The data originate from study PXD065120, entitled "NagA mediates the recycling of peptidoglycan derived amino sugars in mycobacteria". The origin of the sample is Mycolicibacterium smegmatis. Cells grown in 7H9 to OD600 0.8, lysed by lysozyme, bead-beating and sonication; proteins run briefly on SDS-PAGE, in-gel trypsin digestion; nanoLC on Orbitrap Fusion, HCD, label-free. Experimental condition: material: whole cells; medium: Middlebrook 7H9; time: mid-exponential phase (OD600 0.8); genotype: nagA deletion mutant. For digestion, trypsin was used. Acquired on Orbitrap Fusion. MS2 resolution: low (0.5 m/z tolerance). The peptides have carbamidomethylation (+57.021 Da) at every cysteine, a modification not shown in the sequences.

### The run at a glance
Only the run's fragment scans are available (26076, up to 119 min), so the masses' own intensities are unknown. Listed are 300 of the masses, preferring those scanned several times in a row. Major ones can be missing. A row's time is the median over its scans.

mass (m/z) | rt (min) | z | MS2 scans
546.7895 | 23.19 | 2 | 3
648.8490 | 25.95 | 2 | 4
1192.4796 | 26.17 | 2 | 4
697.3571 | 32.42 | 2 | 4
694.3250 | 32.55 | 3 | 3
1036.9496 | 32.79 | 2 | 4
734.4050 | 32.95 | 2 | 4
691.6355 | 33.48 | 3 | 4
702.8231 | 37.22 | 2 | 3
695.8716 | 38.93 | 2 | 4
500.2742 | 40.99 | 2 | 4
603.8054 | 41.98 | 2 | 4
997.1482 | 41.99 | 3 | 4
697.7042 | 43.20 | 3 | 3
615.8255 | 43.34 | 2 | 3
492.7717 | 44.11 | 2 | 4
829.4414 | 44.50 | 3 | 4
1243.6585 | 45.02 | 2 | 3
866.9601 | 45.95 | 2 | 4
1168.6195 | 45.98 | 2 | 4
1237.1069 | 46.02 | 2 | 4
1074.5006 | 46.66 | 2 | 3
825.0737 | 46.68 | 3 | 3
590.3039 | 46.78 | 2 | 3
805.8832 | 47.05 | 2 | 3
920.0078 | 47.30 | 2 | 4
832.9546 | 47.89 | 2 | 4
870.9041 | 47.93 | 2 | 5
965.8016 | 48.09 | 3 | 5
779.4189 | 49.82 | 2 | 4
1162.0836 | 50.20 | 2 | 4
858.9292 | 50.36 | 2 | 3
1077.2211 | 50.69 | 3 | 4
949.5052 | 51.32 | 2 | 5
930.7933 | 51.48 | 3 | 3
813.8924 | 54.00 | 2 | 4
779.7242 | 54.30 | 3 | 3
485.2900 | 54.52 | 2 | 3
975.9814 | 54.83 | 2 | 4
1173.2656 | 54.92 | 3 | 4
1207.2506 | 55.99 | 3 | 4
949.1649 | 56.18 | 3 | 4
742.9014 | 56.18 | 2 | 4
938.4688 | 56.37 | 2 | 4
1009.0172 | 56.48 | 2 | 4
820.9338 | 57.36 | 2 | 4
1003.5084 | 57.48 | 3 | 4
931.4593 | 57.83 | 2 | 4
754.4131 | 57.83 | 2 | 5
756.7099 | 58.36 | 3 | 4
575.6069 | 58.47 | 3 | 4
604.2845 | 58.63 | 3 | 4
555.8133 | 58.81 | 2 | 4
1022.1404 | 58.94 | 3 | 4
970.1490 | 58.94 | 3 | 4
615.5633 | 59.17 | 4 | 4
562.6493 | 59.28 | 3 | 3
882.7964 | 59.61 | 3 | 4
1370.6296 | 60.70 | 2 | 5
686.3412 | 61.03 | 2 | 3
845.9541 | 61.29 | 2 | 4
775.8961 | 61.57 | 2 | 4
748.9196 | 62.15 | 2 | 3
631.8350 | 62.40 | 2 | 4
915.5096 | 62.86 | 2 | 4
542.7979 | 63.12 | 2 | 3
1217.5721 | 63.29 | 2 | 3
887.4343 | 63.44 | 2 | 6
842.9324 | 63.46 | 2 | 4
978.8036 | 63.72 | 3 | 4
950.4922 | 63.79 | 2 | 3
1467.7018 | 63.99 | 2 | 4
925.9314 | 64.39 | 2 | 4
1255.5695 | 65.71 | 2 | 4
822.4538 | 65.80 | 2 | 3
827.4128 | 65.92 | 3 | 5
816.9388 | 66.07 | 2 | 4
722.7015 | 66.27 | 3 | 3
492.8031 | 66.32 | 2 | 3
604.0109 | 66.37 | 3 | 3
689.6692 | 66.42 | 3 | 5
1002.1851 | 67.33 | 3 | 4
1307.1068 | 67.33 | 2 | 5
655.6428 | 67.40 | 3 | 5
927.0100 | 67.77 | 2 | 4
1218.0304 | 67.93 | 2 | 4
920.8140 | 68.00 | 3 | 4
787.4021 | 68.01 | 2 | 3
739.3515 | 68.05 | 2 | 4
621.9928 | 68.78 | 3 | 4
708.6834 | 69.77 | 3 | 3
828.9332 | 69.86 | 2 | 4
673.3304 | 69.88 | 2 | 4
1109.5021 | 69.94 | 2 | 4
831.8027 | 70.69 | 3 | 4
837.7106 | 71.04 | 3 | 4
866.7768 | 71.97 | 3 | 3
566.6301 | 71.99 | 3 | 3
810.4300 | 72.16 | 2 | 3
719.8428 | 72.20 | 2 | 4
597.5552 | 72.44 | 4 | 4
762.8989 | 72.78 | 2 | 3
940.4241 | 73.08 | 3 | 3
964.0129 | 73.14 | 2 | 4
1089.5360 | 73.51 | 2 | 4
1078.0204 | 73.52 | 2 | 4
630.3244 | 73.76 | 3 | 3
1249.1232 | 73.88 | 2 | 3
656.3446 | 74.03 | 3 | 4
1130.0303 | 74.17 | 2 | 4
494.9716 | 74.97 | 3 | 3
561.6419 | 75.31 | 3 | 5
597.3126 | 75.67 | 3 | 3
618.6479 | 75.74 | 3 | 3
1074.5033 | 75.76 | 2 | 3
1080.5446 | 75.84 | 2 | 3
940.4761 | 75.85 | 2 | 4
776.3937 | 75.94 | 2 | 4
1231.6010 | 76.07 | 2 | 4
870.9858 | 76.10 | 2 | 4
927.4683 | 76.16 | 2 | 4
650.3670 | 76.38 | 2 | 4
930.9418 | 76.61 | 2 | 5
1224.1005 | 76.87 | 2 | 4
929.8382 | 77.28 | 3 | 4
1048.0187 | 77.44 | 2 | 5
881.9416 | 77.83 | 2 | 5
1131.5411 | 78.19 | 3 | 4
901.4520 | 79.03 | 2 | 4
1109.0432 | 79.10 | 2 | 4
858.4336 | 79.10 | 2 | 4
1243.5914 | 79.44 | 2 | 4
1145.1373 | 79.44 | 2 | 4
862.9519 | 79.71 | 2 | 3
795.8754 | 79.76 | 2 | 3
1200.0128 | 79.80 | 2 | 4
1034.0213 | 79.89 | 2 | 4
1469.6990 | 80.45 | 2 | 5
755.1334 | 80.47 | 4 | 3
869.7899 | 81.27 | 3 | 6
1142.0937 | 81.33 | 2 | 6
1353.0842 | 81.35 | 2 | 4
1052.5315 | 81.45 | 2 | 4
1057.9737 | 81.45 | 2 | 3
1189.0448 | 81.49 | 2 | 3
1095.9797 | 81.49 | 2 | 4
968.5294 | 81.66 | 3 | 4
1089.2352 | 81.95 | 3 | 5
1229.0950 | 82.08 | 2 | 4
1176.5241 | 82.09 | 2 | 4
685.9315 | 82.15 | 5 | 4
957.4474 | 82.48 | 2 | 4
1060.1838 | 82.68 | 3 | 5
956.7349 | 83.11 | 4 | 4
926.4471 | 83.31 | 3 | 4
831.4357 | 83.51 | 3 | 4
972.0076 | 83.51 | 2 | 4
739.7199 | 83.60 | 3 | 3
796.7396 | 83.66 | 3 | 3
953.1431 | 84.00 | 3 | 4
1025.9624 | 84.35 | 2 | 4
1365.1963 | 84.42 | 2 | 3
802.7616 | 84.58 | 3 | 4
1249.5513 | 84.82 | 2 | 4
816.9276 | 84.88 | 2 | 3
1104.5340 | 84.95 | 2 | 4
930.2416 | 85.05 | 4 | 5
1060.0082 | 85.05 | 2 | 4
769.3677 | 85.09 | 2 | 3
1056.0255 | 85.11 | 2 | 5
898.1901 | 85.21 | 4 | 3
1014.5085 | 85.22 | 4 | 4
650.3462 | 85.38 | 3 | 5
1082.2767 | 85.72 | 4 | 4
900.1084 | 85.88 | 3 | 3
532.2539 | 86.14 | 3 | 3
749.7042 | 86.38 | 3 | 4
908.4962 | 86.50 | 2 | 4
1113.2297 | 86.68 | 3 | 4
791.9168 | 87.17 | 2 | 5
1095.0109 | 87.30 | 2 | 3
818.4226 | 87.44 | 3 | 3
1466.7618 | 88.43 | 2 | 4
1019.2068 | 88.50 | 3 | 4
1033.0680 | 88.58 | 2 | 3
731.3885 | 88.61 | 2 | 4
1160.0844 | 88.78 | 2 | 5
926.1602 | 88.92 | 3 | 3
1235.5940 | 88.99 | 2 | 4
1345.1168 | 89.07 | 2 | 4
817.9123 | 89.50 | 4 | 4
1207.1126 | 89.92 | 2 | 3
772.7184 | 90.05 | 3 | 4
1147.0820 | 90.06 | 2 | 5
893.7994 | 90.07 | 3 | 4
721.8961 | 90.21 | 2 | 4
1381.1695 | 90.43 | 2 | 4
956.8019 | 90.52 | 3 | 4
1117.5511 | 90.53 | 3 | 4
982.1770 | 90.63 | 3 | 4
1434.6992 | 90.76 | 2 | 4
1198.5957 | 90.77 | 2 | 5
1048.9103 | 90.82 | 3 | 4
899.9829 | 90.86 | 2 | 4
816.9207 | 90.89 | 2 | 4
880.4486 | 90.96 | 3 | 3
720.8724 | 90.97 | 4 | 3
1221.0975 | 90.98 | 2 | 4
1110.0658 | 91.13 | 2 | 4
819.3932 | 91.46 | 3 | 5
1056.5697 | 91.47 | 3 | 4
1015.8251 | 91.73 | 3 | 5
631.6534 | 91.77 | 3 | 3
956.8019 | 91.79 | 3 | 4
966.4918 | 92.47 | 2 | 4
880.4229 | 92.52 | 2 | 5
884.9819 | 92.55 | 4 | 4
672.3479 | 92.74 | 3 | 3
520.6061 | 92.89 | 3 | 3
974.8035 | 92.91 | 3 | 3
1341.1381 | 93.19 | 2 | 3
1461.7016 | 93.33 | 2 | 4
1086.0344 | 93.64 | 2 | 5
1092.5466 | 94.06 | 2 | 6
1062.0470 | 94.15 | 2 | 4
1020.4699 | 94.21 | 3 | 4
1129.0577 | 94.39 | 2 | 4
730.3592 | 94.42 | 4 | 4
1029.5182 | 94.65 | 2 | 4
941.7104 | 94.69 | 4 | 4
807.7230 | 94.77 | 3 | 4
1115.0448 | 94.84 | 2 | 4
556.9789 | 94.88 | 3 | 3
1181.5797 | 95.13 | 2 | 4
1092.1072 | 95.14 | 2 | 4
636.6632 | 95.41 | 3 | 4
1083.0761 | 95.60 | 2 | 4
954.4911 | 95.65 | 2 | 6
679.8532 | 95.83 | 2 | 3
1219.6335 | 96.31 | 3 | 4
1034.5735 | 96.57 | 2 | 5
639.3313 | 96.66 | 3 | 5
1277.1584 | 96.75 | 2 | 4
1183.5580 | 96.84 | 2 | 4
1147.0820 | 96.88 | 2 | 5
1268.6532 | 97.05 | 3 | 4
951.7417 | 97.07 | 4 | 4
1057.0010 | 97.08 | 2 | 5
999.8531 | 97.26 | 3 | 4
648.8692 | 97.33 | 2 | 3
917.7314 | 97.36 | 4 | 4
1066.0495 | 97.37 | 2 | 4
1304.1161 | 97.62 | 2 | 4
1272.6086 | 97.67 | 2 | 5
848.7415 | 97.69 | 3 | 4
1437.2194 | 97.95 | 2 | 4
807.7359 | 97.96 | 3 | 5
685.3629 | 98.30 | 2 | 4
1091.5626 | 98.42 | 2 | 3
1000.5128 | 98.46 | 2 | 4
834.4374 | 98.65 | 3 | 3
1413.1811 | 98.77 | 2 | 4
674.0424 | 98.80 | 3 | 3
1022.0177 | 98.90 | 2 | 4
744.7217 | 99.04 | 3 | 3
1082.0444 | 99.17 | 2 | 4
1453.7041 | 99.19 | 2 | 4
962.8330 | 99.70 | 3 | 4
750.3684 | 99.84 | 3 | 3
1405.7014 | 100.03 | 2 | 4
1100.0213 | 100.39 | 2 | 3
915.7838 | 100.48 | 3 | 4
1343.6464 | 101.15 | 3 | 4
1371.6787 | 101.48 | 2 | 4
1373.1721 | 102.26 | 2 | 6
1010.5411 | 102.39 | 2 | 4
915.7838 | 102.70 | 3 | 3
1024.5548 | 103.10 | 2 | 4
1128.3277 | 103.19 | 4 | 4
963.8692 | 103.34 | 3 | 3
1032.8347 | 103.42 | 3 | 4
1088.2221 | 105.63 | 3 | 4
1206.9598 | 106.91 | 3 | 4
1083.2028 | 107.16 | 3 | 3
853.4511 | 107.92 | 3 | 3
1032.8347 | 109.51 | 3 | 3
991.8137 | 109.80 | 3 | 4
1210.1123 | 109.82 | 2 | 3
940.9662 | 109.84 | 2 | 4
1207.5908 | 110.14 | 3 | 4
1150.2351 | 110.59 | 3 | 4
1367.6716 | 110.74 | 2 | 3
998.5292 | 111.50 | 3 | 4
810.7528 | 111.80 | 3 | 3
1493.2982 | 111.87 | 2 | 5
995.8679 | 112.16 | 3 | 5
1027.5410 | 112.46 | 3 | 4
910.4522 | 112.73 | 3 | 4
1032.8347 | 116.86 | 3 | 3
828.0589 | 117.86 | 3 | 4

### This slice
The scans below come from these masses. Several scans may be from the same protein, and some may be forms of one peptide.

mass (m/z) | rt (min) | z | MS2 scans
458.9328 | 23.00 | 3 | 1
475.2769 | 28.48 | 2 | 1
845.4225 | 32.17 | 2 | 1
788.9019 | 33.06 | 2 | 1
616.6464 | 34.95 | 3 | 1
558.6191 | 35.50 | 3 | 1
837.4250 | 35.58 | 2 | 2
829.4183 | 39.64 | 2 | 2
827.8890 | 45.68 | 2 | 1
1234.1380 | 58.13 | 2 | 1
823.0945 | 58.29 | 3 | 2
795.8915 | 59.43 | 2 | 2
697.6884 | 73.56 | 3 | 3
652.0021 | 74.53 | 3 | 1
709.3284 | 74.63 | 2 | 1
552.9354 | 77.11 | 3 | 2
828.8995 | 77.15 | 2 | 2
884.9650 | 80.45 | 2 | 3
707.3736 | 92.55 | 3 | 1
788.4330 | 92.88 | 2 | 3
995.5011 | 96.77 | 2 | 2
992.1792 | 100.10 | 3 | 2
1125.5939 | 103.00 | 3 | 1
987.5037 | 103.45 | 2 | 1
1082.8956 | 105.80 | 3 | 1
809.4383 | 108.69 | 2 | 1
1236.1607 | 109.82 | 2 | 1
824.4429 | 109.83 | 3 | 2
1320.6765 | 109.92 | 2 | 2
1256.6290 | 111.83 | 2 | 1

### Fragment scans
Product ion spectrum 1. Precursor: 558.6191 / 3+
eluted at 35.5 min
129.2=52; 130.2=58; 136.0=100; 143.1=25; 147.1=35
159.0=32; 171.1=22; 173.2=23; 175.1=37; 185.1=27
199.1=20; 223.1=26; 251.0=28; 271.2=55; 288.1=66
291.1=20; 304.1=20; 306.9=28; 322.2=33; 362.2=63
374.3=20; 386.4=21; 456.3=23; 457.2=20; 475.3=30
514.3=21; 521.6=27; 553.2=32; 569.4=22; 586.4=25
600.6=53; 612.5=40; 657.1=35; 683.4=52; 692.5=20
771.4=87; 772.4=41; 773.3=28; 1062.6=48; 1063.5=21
Proposed sequence: MRPALSDYQHLASGK (confidence 99%)
From: Phosphoribosylaminoimidazole-succinocarboxamide synthase (purC, A0R4I0)
Explained peaks: 129.2: y1-H2O, 136.0: Imm-Y, 147.1: y1, 288.1: b2, 291.1: y3, 306.9: y6^2, 362.2: y4, 386.4: b7^2, 456.3: b4, 475.3: y5, 569.4: b5, 600.6: b10^2, 612.5: y6, 657.1: b11^2, 683.4: b12-H2O^2, 692.5: b12^2, 771.4: b7, 772.4: b7 iso1, 1062.6: b9, 1063.5: b9 iso1

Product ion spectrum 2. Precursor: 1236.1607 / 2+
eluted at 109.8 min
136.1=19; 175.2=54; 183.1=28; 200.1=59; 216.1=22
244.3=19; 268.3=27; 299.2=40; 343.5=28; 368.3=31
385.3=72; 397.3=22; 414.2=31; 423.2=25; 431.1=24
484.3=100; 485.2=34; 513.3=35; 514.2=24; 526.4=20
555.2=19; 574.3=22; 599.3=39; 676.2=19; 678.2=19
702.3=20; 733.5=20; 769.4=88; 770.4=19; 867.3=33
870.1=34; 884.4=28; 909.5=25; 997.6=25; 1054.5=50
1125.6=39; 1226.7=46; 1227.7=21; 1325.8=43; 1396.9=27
Proposed sequence: AQVDVYTLANAVTAGLDGLDVPLR (confidence 99%)
From: 4-hydroxy-3-methylbut-2-en-1-yl diphosphate synthase (flavodoxin) (ispG, I7G6W8)
Explained peaks: 136.1: Imm-Y, 175.2: y1, 183.1: b2-NH3, 200.1: b2, 299.2: b3, 385.3: y3, 397.3: b4-NH3, 414.2: b4, 484.3: y4, 485.2: y4 iso1, 513.3: b5, 599.3: y5, 676.2: b6, 769.4: y7, 770.4: y7 iso1, 884.4: y8, 997.6: y9, 1054.5: y10, 1125.6: y11, 1226.7: y12, 1325.8: y13, 1396.9: y14

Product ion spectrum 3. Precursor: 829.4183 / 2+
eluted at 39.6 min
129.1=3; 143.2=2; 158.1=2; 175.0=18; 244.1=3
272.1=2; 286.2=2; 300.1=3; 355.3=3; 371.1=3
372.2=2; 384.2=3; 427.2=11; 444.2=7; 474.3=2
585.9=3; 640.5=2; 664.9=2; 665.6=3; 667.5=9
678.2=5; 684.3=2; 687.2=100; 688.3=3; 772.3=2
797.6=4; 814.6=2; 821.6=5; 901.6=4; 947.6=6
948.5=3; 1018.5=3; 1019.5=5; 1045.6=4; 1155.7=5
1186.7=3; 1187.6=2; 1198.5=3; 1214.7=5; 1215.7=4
Proposed sequence: GIDPTRAPSYGVPGDR (confidence 90%)
From: Fimbrial assembly protein FimA (MSMEG_1680, A0QT18)
Explained peaks: 143.2: a2, 158.1: y1-NH3, 175.0: y1, 272.1: y2-H2O, 286.2: b3, 355.3: a4, 427.2: y4-NH3, 444.2: y4, 687.2: y13^2, 947.6: y9, 948.5: y9 iso1, 1018.5: y10, 1186.7: a12, 1214.7: b12, 1215.7: b12 iso1

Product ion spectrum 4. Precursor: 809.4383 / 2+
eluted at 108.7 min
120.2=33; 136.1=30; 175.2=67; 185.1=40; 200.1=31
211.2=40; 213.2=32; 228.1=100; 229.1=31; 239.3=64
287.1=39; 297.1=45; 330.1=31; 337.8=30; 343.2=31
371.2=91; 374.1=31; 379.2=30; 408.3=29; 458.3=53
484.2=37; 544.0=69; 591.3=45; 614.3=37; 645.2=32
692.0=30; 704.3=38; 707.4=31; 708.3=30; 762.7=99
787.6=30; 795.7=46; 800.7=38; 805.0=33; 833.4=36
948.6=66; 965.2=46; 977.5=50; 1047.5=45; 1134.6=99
Proposed sequence: [Acetyl]-TLNLSVDELLTTTR (confidence 99%)
From: Nitroreductase (MSMEI_1596, I7G631)
Explained peaks: 175.2: y1, 343.2: a3, 371.2: b3, 408.3: y7-H2O^2, 484.2: b4, 591.3: y5, 704.3: y6, 800.7: prec-H2O^2, 833.4: y7, 948.6: y8, 1047.5: y9, 1134.6: y10

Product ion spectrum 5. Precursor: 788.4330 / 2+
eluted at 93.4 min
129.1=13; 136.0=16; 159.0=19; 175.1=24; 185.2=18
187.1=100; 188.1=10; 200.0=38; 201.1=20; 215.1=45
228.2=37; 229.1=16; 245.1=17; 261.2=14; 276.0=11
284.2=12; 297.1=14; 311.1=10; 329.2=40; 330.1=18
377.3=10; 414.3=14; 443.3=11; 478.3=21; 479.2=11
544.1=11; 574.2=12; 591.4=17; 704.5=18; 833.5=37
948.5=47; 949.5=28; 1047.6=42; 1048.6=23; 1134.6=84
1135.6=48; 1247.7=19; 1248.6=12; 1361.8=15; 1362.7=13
Against scan 4, the neutral mass is about 42.01 Da lighter. The peaks in common include that scan's y1, y5, y6, y7, y8, y9 and y10. Moved by the same mass: scan 4's b3 to 329.2.
Proposed sequence: TLNLSVDELLTTTR (confidence 99%)
From: Nitroreductase (MSMEI_1596, I7G631)
Explained peaks: 175.1: y1, 187.1: a2, 215.1: b2, 276.0: y2, 311.1: b3-H2O, 329.2: b3, 377.3: y3, 414.3: a4, 478.3: y4, 591.4: y5, 704.5: y6, 833.5: y7, 948.5: y8, 949.5: y8 iso1, 1047.6: y9, 1048.6: y9 iso1, 1134.6: y10, 1135.6: y10 iso1, 1247.7: y11, 1248.6: y11 iso1, 1361.8: y12, 1362.7: y12 iso1

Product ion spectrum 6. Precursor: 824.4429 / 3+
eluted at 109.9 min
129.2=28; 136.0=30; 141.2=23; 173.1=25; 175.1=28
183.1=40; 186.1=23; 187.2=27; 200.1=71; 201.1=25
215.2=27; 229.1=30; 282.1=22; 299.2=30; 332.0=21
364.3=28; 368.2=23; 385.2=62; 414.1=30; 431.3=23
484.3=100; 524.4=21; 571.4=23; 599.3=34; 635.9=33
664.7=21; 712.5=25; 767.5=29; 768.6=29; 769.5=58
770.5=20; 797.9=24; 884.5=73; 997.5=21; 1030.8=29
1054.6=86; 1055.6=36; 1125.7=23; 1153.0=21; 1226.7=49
The same neutral mass as scan 2, in a different charge state and at about the same time. The peaks in common include that scan's y4, y5, y7, y8, y9, y10, y11 and y12.
Proposed sequence: AQVDVYTLANAVTAGLDGLDVPLR (confidence 99%)
From: 4-hydroxy-3-methylbut-2-en-1-yl diphosphate synthase (flavodoxin) (ispG, I7G6W8)
Explained peaks: 136.0: Imm-Y, 175.1: y1, 183.1: b2-NH3, 200.1: b2, 282.1: b3-NH3, 299.2: b3, 368.2: y3-NH3, 385.2: y3, 414.1: b4, 484.3: y4, 599.3: y5, 712.5: y6, 769.5: y7, 770.5: y7 iso1, 884.5: y8, 997.5: y9, 1054.6: y10, 1055.6: y10 iso1, 1125.7: y11, 1226.7: y12

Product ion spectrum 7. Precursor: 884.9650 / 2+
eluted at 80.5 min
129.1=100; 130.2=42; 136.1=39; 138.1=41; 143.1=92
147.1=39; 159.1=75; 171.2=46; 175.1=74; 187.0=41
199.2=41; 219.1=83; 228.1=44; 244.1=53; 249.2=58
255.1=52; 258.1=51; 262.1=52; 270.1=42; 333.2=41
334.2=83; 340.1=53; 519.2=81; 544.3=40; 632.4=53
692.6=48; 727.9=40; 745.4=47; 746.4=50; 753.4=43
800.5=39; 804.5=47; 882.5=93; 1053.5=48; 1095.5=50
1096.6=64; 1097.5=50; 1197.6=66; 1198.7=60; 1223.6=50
Proposed sequence: GLGSAWTTLHLLGEGEK (confidence 99%)
From: Nitroreductase (MSMEI_1596, I7G631)
Explained peaks: 129.1: y1-H2O, 143.1: a2, 147.1: y1, 159.1: Imm-W, 171.2: b2, 228.1: b3, 333.2: y3, 519.2: y5, 544.3: a6, 632.4: y6, 692.6: y12^2, 727.9: y13^2, 745.4: y7, 882.5: y8, 1096.6: y10, 1097.5: y10 iso1, 1197.6: y11, 1198.7: y11 iso1

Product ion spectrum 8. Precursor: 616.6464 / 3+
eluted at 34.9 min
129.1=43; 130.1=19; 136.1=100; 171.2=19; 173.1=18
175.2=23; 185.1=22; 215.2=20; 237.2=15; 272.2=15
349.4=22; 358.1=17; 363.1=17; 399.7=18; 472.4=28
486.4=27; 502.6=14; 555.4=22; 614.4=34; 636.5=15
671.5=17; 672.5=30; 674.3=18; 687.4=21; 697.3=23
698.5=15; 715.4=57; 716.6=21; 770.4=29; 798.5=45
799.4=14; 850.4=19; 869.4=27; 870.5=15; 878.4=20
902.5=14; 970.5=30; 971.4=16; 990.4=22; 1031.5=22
Proposed sequence: DRTLQTYTAGADHALSK (confidence 99%)
From: Phosphoribosylaminoimidazole-succinocarboxamide synthase (purC, A0R4I0)
Explained peaks: 129.1: y1-H2O, 136.1: Imm-Y, 272.2: b2, 399.7: y8^2, 555.4: y5, 614.4: b5, 687.4: a6, 697.3: b6-H2O, 715.4: b6, 716.6: b6 iso1, 798.5: y8, 799.4: y8 iso1, 869.4: y9, 870.5: y9 iso1, 878.4: b7, 970.5: y10, 971.4: y10 iso1

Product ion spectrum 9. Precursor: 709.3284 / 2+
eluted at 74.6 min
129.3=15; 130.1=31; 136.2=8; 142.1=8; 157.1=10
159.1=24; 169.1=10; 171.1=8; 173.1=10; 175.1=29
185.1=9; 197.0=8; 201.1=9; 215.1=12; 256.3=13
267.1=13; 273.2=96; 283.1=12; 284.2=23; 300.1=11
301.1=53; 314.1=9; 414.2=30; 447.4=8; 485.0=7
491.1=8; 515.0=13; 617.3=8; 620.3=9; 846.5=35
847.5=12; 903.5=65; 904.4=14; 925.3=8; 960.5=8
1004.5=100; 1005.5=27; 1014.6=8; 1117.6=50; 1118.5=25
Proposed sequence: NWLTGPESGWDR (confidence 99%)
From: Phosphoribosylaminoimidazole-succinocarboxamide synthase (purC, A0R4I0)
Explained peaks: 157.1: y1-H2O, 159.1: Imm-W, 175.1: y1, 273.2: a2, 283.1: b2-H2O, 284.2: b2-NH3, 301.1: b2, 414.2: b3, 620.3: y5, 846.5: y7, 847.5: y7 iso1, 903.5: y8, 904.4: y8 iso1, 925.3: b9-NH3, 1004.5: y9, 1005.5: y9 iso1, 1117.6: y10, 1118.5: y10 iso1

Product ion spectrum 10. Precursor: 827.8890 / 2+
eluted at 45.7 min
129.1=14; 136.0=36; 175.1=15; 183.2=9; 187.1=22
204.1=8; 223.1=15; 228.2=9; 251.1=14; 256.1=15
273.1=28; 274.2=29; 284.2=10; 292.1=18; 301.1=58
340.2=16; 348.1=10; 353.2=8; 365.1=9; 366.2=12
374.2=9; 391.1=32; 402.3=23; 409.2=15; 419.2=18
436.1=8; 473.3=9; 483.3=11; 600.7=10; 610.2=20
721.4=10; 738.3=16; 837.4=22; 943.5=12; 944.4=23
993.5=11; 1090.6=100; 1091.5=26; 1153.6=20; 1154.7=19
Proposed sequence: ADSYQPGVVQNSFDK (confidence 99%)
From: Phosphoribosylaminoimidazole-succinocarboxamide synthase (purC, A0R4I0)
Explained peaks: 129.1: y1-H2O, 136.0: Imm-Y, 187.1: b2, 256.1: b3-H2O, 274.2: b3, 391.1: y3-H2O, 409.2: y3, 419.2: b4-H2O, 610.2: y5, 721.4: y6-NH3, 738.3: y6, 837.4: y7, 993.5: y9, 1090.6: y10, 1091.5: y10 iso1

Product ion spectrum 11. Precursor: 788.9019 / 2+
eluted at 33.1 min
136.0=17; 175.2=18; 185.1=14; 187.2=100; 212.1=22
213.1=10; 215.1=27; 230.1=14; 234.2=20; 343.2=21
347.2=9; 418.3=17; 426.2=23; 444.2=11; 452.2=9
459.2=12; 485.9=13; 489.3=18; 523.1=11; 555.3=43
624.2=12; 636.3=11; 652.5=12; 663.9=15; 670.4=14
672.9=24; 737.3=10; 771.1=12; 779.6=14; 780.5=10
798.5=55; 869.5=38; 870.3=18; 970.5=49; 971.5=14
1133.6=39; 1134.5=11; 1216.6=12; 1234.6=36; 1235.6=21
Compared with scan 8, the neutral mass is about 271.13 Da lighter. Shared peaks include scan 8's y5, y8, y9 and y10. Moved by the same mass: that scan's b5 to 343.2 (b3 here), b6 to 444.2 (b4 here).
Proposed sequence: TLQTYTAGADHALSK (confidence 99%)
From: Phosphoribosylaminoimidazole-succinocarboxamide synthase (purC, A0R4I0)
Explained peaks: 136.0: Imm-Y, 187.2: a2, 215.1: b2, 234.2: y2, 343.2: b3, 347.2: y3, 418.3: y4, 426.2: b4-H2O, 444.2: b4, 485.9: y10^2, 555.3: y5, 670.4: y6, 798.5: y8, 869.5: y9, 870.3: y9 iso1, 970.5: y10, 971.5: y10 iso1, 1133.6: y11, 1134.5: y11 iso1, 1216.6: y12-H2O, 1234.6: y12, 1235.6: y12 iso1

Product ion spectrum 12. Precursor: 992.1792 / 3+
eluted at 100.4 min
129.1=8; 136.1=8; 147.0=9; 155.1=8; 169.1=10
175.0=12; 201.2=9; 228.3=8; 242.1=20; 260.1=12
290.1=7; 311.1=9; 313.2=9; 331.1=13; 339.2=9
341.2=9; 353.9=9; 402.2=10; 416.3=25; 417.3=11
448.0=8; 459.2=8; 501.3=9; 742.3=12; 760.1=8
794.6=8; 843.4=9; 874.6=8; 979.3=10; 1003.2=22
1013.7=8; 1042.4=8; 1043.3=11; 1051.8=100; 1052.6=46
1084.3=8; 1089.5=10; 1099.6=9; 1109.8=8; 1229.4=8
Proposed sequence: TGTVCGIALPPGLGEASKFDEPLFTPATK (confidence 90%)
From: Phosphoribosylaminoimidazole-succinocarboxamide synthase (purC, A0R4I0)
Explained peaks: 129.1: y1-H2O, 147.0: y1, 242.1: b3-H2O, 260.1: b3, 331.1: a4, 341.2: b4-H2O, 416.3: y4, 501.3: b5-H2O, 742.3: b8-H2O, 874.6: y8, 1003.2: y19^2, 1051.8: y20^2, 1099.6: b22^2

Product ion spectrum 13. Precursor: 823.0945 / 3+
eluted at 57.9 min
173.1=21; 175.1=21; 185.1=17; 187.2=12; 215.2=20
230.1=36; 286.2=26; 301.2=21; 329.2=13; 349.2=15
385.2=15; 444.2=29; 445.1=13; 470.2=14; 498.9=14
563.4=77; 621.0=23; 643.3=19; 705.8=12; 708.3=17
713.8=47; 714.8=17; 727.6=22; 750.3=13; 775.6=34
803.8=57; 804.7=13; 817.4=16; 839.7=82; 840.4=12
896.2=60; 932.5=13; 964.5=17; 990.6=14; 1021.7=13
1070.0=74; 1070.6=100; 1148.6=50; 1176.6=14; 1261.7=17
Proposed sequence: TAGVPNHLAGPPDDERIPADVLGR (confidence 99%)
From: Phosphoribosylaminoimidazole-succinocarboxamide synthase (purC, A0R4I0)
Explained peaks: 173.1: b2, 175.1: y1, 215.2: y2-NH3, 230.1: b3, 301.2: a4, 329.2: b4, 444.2: y4, 498.9: y9^2, 563.4: y10^2, 621.0: y11^2, 713.8: y20^3, 775.6: y14^2, 803.8: y15^2, 817.4: prec-H2O^3, 839.7: y16^2, 840.4: y8, 896.2: y17^2, 964.5: y18^2, 1021.7: y19^2, 1070.0: y20^2, 1148.6: y22^2

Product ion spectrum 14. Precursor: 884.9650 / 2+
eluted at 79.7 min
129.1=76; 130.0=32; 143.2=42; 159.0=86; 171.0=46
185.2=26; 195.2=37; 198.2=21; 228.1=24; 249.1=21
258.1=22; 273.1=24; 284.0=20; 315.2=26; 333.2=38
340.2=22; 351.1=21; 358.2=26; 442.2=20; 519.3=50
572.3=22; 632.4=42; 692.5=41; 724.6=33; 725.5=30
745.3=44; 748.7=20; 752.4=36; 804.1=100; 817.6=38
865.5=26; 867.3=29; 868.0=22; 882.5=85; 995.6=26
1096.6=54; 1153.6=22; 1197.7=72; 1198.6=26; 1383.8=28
The same precursor as scan 7. The peaks in common include that scan's y3, y5, y6, y7, y8, y10, y11 and y12^2.
Proposed sequence: GLGSAWTTLHLLGEGEK (confidence 99%)
From: Nitroreductase (MSMEI_1596, I7G631)
Explained peaks: 129.1: y1-H2O, 143.2: a2, 159.0: Imm-W, 171.0: b2, 228.1: b3, 258.1: y2-H2O, 315.2: b4, 333.2: y3, 358.2: a5, 442.2: y8^2, 519.3: y5, 572.3: b6, 632.4: y6, 692.5: y12^2, 745.3: y7, 865.5: y8-NH3, 882.5: y8, 995.6: y9, 1096.6: y10, 1197.7: y11, 1198.6: y11 iso1, 1383.8: y12

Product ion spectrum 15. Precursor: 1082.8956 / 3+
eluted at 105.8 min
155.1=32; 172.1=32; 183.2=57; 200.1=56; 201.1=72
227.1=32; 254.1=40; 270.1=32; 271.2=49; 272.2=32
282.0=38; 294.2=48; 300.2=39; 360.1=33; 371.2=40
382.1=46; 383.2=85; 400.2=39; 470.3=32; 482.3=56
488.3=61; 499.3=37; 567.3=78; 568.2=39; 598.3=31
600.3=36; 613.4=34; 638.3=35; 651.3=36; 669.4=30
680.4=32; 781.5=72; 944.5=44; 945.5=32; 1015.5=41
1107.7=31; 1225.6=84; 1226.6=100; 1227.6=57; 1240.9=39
Proposed sequence: QAAEVVGIPFDKYSQAGLFPIAYTIGTDFK (confidence 90%)
From: Nitroreductase (MSMEI_1596, I7G631)
Explained peaks: 172.1: a2, 200.1: b2, 254.1: b3-NH3, 271.2: b3, 294.2: y2, 400.2: b4, 482.3: b5-NH3, 499.3: b5, 567.3: y5, 568.2: y5 iso1, 598.3: b6, 613.4: y11^2, 680.4: y6, 781.5: y7, 944.5: y8, 945.5: y8 iso1, 1015.5: y9, 1225.6: y11

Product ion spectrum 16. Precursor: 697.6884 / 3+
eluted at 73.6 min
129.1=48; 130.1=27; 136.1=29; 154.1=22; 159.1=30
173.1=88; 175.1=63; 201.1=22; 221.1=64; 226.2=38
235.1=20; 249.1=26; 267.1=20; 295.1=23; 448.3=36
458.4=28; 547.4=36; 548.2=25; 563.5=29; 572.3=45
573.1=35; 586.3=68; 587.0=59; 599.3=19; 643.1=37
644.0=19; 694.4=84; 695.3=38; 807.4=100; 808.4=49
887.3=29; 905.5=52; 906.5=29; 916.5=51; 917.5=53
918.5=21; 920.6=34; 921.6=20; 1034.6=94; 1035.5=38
Proposed sequence: EIYRIDDEHLLFVASDR (confidence 99%)
From: Phosphoribosylaminoimidazole-succinocarboxamide synthase (purC, A0R4I0)
Explained peaks: 136.1: Imm-Y, 175.1: y1, 448.3: y4, 547.4: y5, 586.3: b9^2, 643.1: b10^2, 694.4: y6, 695.3: y6 iso1, 807.4: y7, 808.4: y7 iso1, 905.5: b7, 906.5: b7 iso1, 920.6: y8, 921.6: y8 iso1, 1034.6: b8, 1035.5: b8 iso1

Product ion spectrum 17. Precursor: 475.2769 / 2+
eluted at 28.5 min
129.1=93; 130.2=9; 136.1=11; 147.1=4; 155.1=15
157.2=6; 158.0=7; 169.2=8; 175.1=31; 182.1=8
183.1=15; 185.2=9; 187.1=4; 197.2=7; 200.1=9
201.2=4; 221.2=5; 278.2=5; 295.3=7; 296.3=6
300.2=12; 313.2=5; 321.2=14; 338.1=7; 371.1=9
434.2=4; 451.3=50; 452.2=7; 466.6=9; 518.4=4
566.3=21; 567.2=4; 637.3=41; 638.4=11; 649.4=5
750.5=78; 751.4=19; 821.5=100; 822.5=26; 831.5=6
Proposed sequence: KALADIYR (confidence 99%)
From: Nitroreductase (MSMEI_1596, I7G631)
Explained peaks: 136.1: Imm-Y, 157.2: y1-H2O, 158.0: y1-NH3, 175.1: y1, 182.1: b2-H2O, 183.1: b2-NH3, 200.1: b2, 295.3: b3-H2O, 313.2: b3, 321.2: y2-NH3, 338.1: y2, 434.2: y3-NH3, 451.3: y3, 452.2: y3 iso1, 566.3: y4, 567.2: y4 iso1, 637.3: y5, 638.4: y5 iso1, 750.5: y6, 751.4: y6 iso1, 821.5: y7, 822.5: y7 iso1

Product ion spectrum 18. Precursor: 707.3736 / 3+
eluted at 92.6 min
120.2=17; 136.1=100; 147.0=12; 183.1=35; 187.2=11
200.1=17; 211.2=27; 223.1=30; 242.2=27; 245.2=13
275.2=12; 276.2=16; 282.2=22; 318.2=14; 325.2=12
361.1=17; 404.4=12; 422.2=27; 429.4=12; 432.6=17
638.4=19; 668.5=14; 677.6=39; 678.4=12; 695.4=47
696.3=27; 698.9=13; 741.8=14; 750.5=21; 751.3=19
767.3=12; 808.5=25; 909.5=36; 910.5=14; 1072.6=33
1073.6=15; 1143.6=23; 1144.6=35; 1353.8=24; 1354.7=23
Proposed sequence: YSQAGLFPIAYTIGTDFKK (confidence 99%)
From: Nitroreductase (MSMEI_1596, I7G631)
Explained peaks: 120.2: Imm-F, 136.1: Imm-Y, 147.0: y1, 223.1: a2, 275.2: y2, 361.1: b3-H2O, 404.4: y3-H2O, 422.2: y3 or a4, 638.4: y5, 668.5: y12-H2O^2, 677.6: y12^2, 678.4: y6-NH3, 695.4: y6, 696.3: y6 iso1, 741.8: b14^2 or y13-H2O^2, 767.3: b7, 808.5: y7, 909.5: y8, 910.5: y8 iso1, 1072.6: y9, 1073.6: y9 iso1, 1143.6: y10, 1353.8: y12, 1354.7: y12 iso1

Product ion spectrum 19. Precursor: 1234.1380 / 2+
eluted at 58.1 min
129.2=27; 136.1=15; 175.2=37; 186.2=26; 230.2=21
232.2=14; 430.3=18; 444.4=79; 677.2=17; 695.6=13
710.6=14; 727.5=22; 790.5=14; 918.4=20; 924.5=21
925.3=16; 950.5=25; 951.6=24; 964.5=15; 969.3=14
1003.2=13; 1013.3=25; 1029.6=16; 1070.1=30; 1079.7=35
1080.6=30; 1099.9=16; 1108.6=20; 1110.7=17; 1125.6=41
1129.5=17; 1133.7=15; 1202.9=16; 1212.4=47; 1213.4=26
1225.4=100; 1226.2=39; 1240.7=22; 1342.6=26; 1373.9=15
The same neutral mass as scan 13, at another charge and at about the same time. Shared peaks include scan 13's b3, y1, y4, y18^2 and y20^2.
Proposed sequence: TAGVPNHLAGPPDDERIPADVLGR (confidence 99%)
From: Phosphoribosylaminoimidazole-succinocarboxamide synthase (purC, A0R4I0)
Explained peaks: 175.2: y1, 230.2: b3, 232.2: y2, 444.4: y4, 677.2: b7, 727.5: y7, 790.5: b8, 918.4: b10, 964.5: y18^2, 1070.1: y20^2, 1108.6: y10-NH3, 1110.7: y21-H2O^2, 1125.6: y10, 1225.4: prec-H2O^2, 1240.7: y11, 1342.6: b14

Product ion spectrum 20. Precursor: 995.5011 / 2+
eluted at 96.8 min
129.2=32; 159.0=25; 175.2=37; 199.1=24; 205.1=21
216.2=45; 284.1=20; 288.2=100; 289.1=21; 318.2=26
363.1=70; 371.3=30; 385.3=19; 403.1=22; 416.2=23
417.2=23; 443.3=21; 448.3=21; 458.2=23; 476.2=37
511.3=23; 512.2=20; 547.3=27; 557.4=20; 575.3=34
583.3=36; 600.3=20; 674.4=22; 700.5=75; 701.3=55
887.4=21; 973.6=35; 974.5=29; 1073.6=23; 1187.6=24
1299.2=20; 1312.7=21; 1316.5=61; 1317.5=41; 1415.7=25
Proposed sequence: SAGM[Oxidation]IVVEDVSWPVTDLR (confidence 99%)
From: Fimbrial assembly protein FimA (MSMEG_1680, A0QT18)
Explained peaks: 175.2: y1, 199.1: b3-NH3, 216.2: b3, 288.2: y2, 363.1: b4, 385.3: y3-H2O, 403.1: y3, 448.3: a5, 458.2: b5-H2O, 476.2: b5, 547.3: a6, 557.4: b6-H2O, 575.3: b6, 674.4: b7, 700.5: y6, 973.6: y8, 1187.6: y10, 1316.5: y11, 1317.5: y11 iso1, 1415.7: y12

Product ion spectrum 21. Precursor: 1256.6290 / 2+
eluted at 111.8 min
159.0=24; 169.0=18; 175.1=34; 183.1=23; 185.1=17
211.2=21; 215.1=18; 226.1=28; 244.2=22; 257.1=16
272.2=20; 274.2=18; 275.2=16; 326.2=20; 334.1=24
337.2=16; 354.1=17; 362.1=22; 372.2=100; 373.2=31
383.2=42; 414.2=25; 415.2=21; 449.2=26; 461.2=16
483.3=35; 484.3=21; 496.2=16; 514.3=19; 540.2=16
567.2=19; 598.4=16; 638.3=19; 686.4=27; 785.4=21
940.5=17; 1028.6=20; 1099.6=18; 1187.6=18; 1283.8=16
Proposed sequence: VDFADDPIGDLAALWQVWQPQK (confidence 90%)
From: Fimbrial assembly protein FimA (MSMEG_1680, A0QT18)
Explained peaks: 159.0: Imm-W, 215.1: b2, 257.1: y2-H2O, 334.1: a3, 354.1: y3-H2O, 362.1: b3, 372.2: y3, 373.2: y3 iso1, 483.3: y4-NH3, 686.4: y5, 785.4: y6, 1099.6: y8, 1283.8: y10

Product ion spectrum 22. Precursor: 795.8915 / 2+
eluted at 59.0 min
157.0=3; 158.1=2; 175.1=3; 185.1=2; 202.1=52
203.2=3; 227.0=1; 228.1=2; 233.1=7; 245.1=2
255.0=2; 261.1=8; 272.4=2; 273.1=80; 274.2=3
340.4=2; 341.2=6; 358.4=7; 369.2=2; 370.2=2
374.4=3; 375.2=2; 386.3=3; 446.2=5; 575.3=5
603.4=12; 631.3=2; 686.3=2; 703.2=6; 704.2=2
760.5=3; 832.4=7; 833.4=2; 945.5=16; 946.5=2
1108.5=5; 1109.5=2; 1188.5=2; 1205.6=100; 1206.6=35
Proposed sequence: SNAIPYLEQEAAER (confidence 99%)
From: Nitroreductase (MSMEI_1596, I7G631)
Explained peaks: 157.0: y1-H2O, 175.1: y1, 185.1: b2-NH3, 202.1: b2, 245.1: a3, 273.1: b3, 369.2: b4-NH3, 386.3: b4, 446.2: y4, 575.3: y5, 603.4: y10^2, 703.2: y6, 704.2: y6 iso1, 832.4: y7, 833.4: y7 iso1, 945.5: y8, 946.5: y8 iso1, 1108.5: y9, 1109.5: y9 iso1, 1205.6: y10, 1206.6: y10 iso1

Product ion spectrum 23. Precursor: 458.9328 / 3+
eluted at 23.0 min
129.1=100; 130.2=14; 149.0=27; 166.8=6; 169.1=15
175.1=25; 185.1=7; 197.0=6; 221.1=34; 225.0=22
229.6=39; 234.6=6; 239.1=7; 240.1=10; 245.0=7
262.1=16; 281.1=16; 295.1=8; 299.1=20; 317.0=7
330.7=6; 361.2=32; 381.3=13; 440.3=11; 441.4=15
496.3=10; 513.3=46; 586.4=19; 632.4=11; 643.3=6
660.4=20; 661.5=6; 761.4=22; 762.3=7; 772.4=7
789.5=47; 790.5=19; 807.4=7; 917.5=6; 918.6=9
Proposed sequence: KRLDFEKPVSR (confidence 99%)
From: Nitroreductase (MSMEI_1596, I7G631)
Explained peaks: 175.1: y1, 221.1: b5^3, 229.6: y4^2, 239.1: y6^3, 262.1: y2, 330.7: b5^2, 361.2: y3, 381.3: b3-NH3, 440.3: y4-H2O, 441.4: y4-NH3, 496.3: b4-NH3, 513.3: b4, 586.4: y5, 643.3: b5-NH3, 660.4: b5, 661.5: b5 iso1, 772.4: b6-NH3, 789.5: b6, 790.5: b6 iso1, 917.5: b7

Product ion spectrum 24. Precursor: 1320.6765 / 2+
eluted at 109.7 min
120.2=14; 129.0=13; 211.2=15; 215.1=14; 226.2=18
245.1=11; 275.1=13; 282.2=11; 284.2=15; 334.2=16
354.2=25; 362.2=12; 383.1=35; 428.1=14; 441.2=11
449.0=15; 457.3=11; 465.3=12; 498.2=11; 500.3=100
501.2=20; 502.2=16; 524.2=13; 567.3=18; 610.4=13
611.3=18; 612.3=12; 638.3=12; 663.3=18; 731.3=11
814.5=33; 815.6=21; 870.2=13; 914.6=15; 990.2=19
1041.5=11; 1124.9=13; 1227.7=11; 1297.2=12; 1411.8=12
Relative to scan 21, this peptide measures about 128.10 Da heavier. Recurring here: scan 21's b2 and b3. Moved by the same mass: that scan's y3 to 500.3 (y4 here), y5 to 814.5 (y6 here), y8 to 1227.7 (y9 here), y10 to 1411.8 (y11 here).
Proposed sequence: VDFADDPIGDLAALWQVWQPQKK (confidence 90%)
From: Fimbrial assembly protein FimA (MSMEG_1680, A0QT18)
Explained peaks: 120.2: Imm-F, 129.0: y1-H2O, 215.1: b2, 275.1: y2, 334.2: a3, 362.2: b3, 500.3: y4, 501.2: y4 iso1, 610.4: y5-H2O, 611.3: y5-NH3, 663.3: b6, 814.5: y6, 815.6: y6 iso1, 1041.5: y8, 1227.7: y9, 1411.8: y11

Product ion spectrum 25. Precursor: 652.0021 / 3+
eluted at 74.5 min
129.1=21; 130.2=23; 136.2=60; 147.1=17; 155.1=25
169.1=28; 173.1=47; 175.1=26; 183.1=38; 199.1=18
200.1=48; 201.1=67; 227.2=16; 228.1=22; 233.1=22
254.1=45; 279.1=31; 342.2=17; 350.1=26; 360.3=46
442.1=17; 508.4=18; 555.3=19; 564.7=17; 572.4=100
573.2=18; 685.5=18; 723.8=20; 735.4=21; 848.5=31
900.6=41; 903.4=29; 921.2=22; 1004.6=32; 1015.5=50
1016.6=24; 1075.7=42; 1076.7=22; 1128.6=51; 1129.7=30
Proposed sequence: ISAYDYILDSQIPDKGR (confidence 99%)
From: Phosphoribosylaminoimidazole-succinocarboxamide synthase (purC, A0R4I0)
Explained peaks: 136.2: Imm-Y, 173.1: a2, 175.1: y1, 183.1: b2-H2O, 201.1: b2, 342.2: y3-H2O, 360.3: y3, 508.4: y9^2, 555.3: y5-NH3, 564.7: y10^2, 572.4: y5, 573.2: y5 iso1, 685.5: y6, 900.6: y8, 921.2: y16^2, 1015.5: y9, 1016.6: y9 iso1, 1128.6: y10, 1129.7: y10 iso1

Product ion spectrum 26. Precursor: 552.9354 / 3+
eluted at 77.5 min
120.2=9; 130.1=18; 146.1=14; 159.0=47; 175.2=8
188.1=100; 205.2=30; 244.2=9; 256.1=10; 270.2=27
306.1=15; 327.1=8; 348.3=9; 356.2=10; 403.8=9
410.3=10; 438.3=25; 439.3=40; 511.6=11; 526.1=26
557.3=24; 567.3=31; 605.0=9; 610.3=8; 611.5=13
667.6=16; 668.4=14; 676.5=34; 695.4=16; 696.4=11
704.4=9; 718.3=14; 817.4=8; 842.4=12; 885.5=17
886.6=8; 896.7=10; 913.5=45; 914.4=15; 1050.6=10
Proposed sequence: RLPAEQFAHWDTW (confidence 99%)
From: Nitroreductase (MSMEI_1596, I7G631)
Explained peaks: 120.2: Imm-F, 159.0: Imm-W, 188.1: y1-NH3, 205.2: y1, 270.2: b2, 306.1: y2, 348.3: b6^2, 410.3: a4, 438.3: b4, 526.1: b9^2, 567.3: b5, 667.6: b11-H2O^2, 676.5: b11^2, 695.4: b6, 718.3: b12-NH3^2 or b12-H2O^2, 842.4: b7, 913.5: b8, 914.4: b8 iso1, 1050.6: b9

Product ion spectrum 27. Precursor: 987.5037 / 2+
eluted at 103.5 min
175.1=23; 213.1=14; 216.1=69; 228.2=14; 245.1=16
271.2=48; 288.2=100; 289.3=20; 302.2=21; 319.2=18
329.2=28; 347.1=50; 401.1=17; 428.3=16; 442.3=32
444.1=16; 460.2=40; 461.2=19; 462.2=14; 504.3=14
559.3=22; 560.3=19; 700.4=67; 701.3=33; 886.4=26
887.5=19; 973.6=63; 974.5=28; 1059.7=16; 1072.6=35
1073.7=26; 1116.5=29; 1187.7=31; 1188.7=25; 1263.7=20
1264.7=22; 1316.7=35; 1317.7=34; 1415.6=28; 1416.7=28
Relative to scan 20, the neutral mass is about 15.99 Da lighter. Shared peaks include that scan's b3, y1, y2, y6, y8, y10, y11 and y12. Moved by the same mass: scan 20's b4 to 347.1, b5 to 460.2, b6 to 559.3.
Proposed sequence: SAGMIVVEDVSWPVTDLR (confidence 99%)
From: Fimbrial assembly protein FimA (MSMEG_1680, A0QT18)
Explained peaks: 175.1: y1, 216.1: b3, 271.2: y2-NH3, 288.2: y2, 319.2: a4, 329.2: b4-H2O, 347.1: b4, 442.3: b5-H2O, 460.2: b5, 504.3: y4, 559.3: b6, 700.4: y6, 701.3: y6 iso1, 886.4: y7, 887.5: y7 iso1, 973.6: y8, 974.5: y8 iso1, 1072.6: y9, 1073.7: y9 iso1, 1187.7: y10, 1188.7: y10 iso1, 1316.7: y11, 1317.7: y11 iso1, 1415.6: y12, 1416.7: y12 iso1

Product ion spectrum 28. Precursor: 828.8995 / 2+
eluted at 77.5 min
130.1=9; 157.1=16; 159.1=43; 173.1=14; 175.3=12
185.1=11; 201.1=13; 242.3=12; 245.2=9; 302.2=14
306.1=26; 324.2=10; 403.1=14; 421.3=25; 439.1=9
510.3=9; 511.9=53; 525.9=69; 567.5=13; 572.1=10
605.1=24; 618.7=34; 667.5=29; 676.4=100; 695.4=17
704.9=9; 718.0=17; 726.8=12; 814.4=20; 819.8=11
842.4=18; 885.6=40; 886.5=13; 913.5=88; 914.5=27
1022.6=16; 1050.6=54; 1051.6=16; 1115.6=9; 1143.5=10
The same neutral mass as scan 26, at another charge and at about the same time. The peaks in common include that scan's b6, b7, b8, b9, b9^2, b11^2 and y2.
Proposed sequence: RLPAEQFAHWDTW (confidence 99%)
From: Nitroreductase (MSMEI_1596, I7G631)
Explained peaks: 159.1: Imm-W, 242.3: a2, 306.1: y2, 403.1: y3-H2O, 421.3: b4-NH3 or y3, 525.9: b9^2, 618.7: b10^2, 676.4: b11^2, 695.4: b6, 726.8: b12^2, 819.8: prec-H2O^2, 842.4: b7, 913.5: b8, 914.5: b8 iso1, 1022.6: a9, 1050.6: b9, 1051.6: b9 iso1

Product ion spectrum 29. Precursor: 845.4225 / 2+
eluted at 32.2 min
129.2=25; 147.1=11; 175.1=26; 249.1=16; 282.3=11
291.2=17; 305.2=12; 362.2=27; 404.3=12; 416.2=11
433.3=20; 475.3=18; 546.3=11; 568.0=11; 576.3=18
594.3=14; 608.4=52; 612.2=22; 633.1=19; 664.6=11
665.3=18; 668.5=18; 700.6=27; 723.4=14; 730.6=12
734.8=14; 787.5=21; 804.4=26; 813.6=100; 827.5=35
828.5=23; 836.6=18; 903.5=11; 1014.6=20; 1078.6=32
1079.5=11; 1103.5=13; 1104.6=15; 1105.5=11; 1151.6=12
Relative to scan 1, this peptide measures about 15.99 Da heavier. Shared peaks include that scan's y1, y3, y4, y5 and y6. Moved by the same mass, divided by the ion's charge: that scan's b7 to 787.5, b9 to 1078.6, b10^2 to 608.4, b12^2 to 700.6.
Proposed sequence: M[Oxidation]RPALSDYQHLASGK (confidence 99%)
From: Phosphoribosylaminoimidazole-succinocarboxamide synthase (purC, A0R4I0)
Explained peaks: 129.2: y1-H2O, 147.1: y1, 291.2: y3, 362.2: y4, 475.3: y5, 608.4: b10^2, 612.2: y6, 700.6: b12^2, 723.4: y7-NH3, 787.5: b7, 836.6: prec-H2O^2, 903.5: y8, 1078.6: b9, 1079.5: b9 iso1

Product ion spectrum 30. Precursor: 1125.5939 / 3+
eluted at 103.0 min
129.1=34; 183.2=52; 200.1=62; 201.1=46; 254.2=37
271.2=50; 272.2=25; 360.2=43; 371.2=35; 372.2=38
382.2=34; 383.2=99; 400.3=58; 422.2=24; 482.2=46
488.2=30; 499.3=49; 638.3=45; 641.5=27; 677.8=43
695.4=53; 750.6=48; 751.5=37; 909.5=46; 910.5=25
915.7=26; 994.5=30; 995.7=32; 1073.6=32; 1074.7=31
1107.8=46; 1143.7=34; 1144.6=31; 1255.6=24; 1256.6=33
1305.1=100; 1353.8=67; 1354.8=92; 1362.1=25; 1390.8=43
Compared with scan 15, this peptide measures about 128.09 Da heavier. The peaks in common include that scan's b2, b3, b4 and b5. Moved by the same mass: scan 15's y2 to 422.2 (y3 here), y5 to 695.4 (y6 here), y7 to 909.5 (y8 here), y9 to 1143.7 (y10 here), y11 to 1353.8 (y12 here).
Proposed sequence: QAAEVVGIPFDKYSQAGLFPIAYTIGTDFKK (confidence 90%)
From: Nitroreductase (MSMEI_1596, I7G631)
Explained peaks: 129.1: y1-H2O, 200.1: b2, 254.2: b3-NH3, 271.2: b3, 383.2: b4-NH3, 400.3: b4, 422.2: y3, 482.2: b5-NH3, 499.3: b5, 638.3: y5, 695.4: y6, 909.5: y8, 910.5: y8 iso1, 994.5: b10-H2O, 1107.8: b21-H2O^2, 1143.7: y10, 1144.6: y10 iso1, 1255.6: b12 or y22^2, 1256.6: y11, 1353.8: y12

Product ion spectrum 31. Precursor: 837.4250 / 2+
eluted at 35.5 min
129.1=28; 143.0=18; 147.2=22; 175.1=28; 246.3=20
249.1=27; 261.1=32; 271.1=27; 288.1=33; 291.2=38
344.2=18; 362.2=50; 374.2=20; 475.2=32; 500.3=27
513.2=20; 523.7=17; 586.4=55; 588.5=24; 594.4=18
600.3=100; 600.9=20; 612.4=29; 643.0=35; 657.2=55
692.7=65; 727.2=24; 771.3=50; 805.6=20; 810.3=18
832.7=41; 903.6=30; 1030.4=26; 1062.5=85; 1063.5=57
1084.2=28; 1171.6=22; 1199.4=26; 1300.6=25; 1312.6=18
Same neutral mass as scan 1, at another charge and at about the same time. Shared peaks include scan 1's b10^2, b11^2, b12^2, y1, y3, y4, y5 and y6.
Proposed sequence: MRPALSDYQHLASGK (confidence 99%)
From: Phosphoribosylaminoimidazole-succinocarboxamide synthase (purC, A0R4I0)
Explained peaks: 129.1: y1-H2O, 147.2: y1, 271.1: b2-NH3, 288.1: b2, 291.2: y3, 344.2: y4-H2O, 362.2: y4, 475.2: y5, 594.4: y6-H2O, 600.3: b10^2, 612.4: y6, 657.2: b11^2, 692.7: b12^2, 771.3: b7, 903.6: y8, 1062.5: b9, 1063.5: b9 iso1, 1171.6: a10, 1199.4: b10, 1312.6: b11

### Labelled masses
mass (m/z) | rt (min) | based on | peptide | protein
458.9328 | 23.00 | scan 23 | KRLDFEKPVSR | Nitroreductase (I7G631)
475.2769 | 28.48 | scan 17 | KALADIYR | Nitroreductase (I7G631)
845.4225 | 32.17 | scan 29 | M[Oxidation]RPALSDYQHLASGK | purC
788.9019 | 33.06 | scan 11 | TLQTYTAGADHALSK | purC
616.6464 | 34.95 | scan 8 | DRTLQTYTAGADHALSK | purC
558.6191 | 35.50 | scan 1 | MRPALSDYQHLASGK | purC
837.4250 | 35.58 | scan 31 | MRPALSDYQHLASGK | purC
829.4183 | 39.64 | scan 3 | GIDPTRAPSYGVPGDR | Fimbrial assembly protein FimA (A0QT18)
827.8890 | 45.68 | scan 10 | ADSYQPGVVQNSFDK | purC
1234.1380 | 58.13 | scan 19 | TAGVPNHLAGPPDDERIPADVLGR | purC
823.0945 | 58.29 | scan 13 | TAGVPNHLAGPPDDERIPADVLGR | purC
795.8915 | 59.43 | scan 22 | SNAIPYLEQEAAER | Nitroreductase (I7G631)
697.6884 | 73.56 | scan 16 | EIYRIDDEHLLFVASDR | purC
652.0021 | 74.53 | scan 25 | ISAYDYILDSQIPDKGR | purC
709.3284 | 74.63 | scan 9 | NWLTGPESGWDR | purC
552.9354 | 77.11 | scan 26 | RLPAEQFAHWDTW | Nitroreductase (I7G631)
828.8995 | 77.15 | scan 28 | RLPAEQFAHWDTW | Nitroreductase (I7G631)
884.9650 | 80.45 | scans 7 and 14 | GLGSAWTTLHLLGEGEK | Nitroreductase (I7G631)
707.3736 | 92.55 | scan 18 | YSQAGLFPIAYTIGTDFKK | Nitroreductase (I7G631)
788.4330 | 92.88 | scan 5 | TLNLSVDELLTTTR | Nitroreductase (I7G631)
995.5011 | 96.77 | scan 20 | SAGM[Oxidation]IVVEDVSWPVTDLR | Fimbrial assembly protein FimA (A0QT18)
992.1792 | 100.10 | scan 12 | TGTVCGIALPPGLGEASKFDEPLFTPATK | purC
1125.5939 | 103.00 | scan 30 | QAAEVVGIPFDKYSQAGLFPIAYTIGTDFKK | Nitroreductase (I7G631)
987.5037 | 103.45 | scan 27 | SAGMIVVEDVSWPVTDLR | Fimbrial assembly protein FimA (A0QT18)
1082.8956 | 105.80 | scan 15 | QAAEVVGIPFDKYSQAGLFPIAYTIGTDFK | Nitroreductase (I7G631)
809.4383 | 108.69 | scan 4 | [Acetyl]-TLNLSVDELLTTTR | Nitroreductase (I7G631)
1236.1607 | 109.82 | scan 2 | AQVDVYTLANAVTAGLDGLDVPLR | ispG
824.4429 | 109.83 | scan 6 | AQVDVYTLANAVTAGLDGLDVPLR | ispG
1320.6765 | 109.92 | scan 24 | VDFADDPIGDLAALWQVWQPQKK | Fimbrial assembly protein FimA (A0QT18)
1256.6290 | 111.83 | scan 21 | VDFADDPIGDLAALWQVWQPQK | Fimbrial assembly protein FimA (A0QT18)

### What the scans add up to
- Scans 1, 8, 9, 10, 11, 12, 13, 16, 19, 25, 29 and 31: 9 peptides of Phosphoribosylaminoimidazole-succinocarboxamide synthase (purC, A0R4I0). These scans cover residues 1-15, 18-51, 67-90, 121-149, 178-194, 230-244 and 249-260 of its 299 residues.
- Scans 3, 20, 21, 24 and 27: 4 peptides of Fimbrial assembly protein FimA (MSMEG_1680, A0QT18). These scans cover residues 163-203 and 209-224 of its 224 residues.
- Scans 4, 5, 7, 14, 15, 17, 18, 22, 23, 26, 28 and 30: 9 peptides of Nitroreductase (MSMEI_1596, I7G631). These scans cover residues 2-15, 19-29, 63-84, 151-198 and 201-213 of its 213 residues.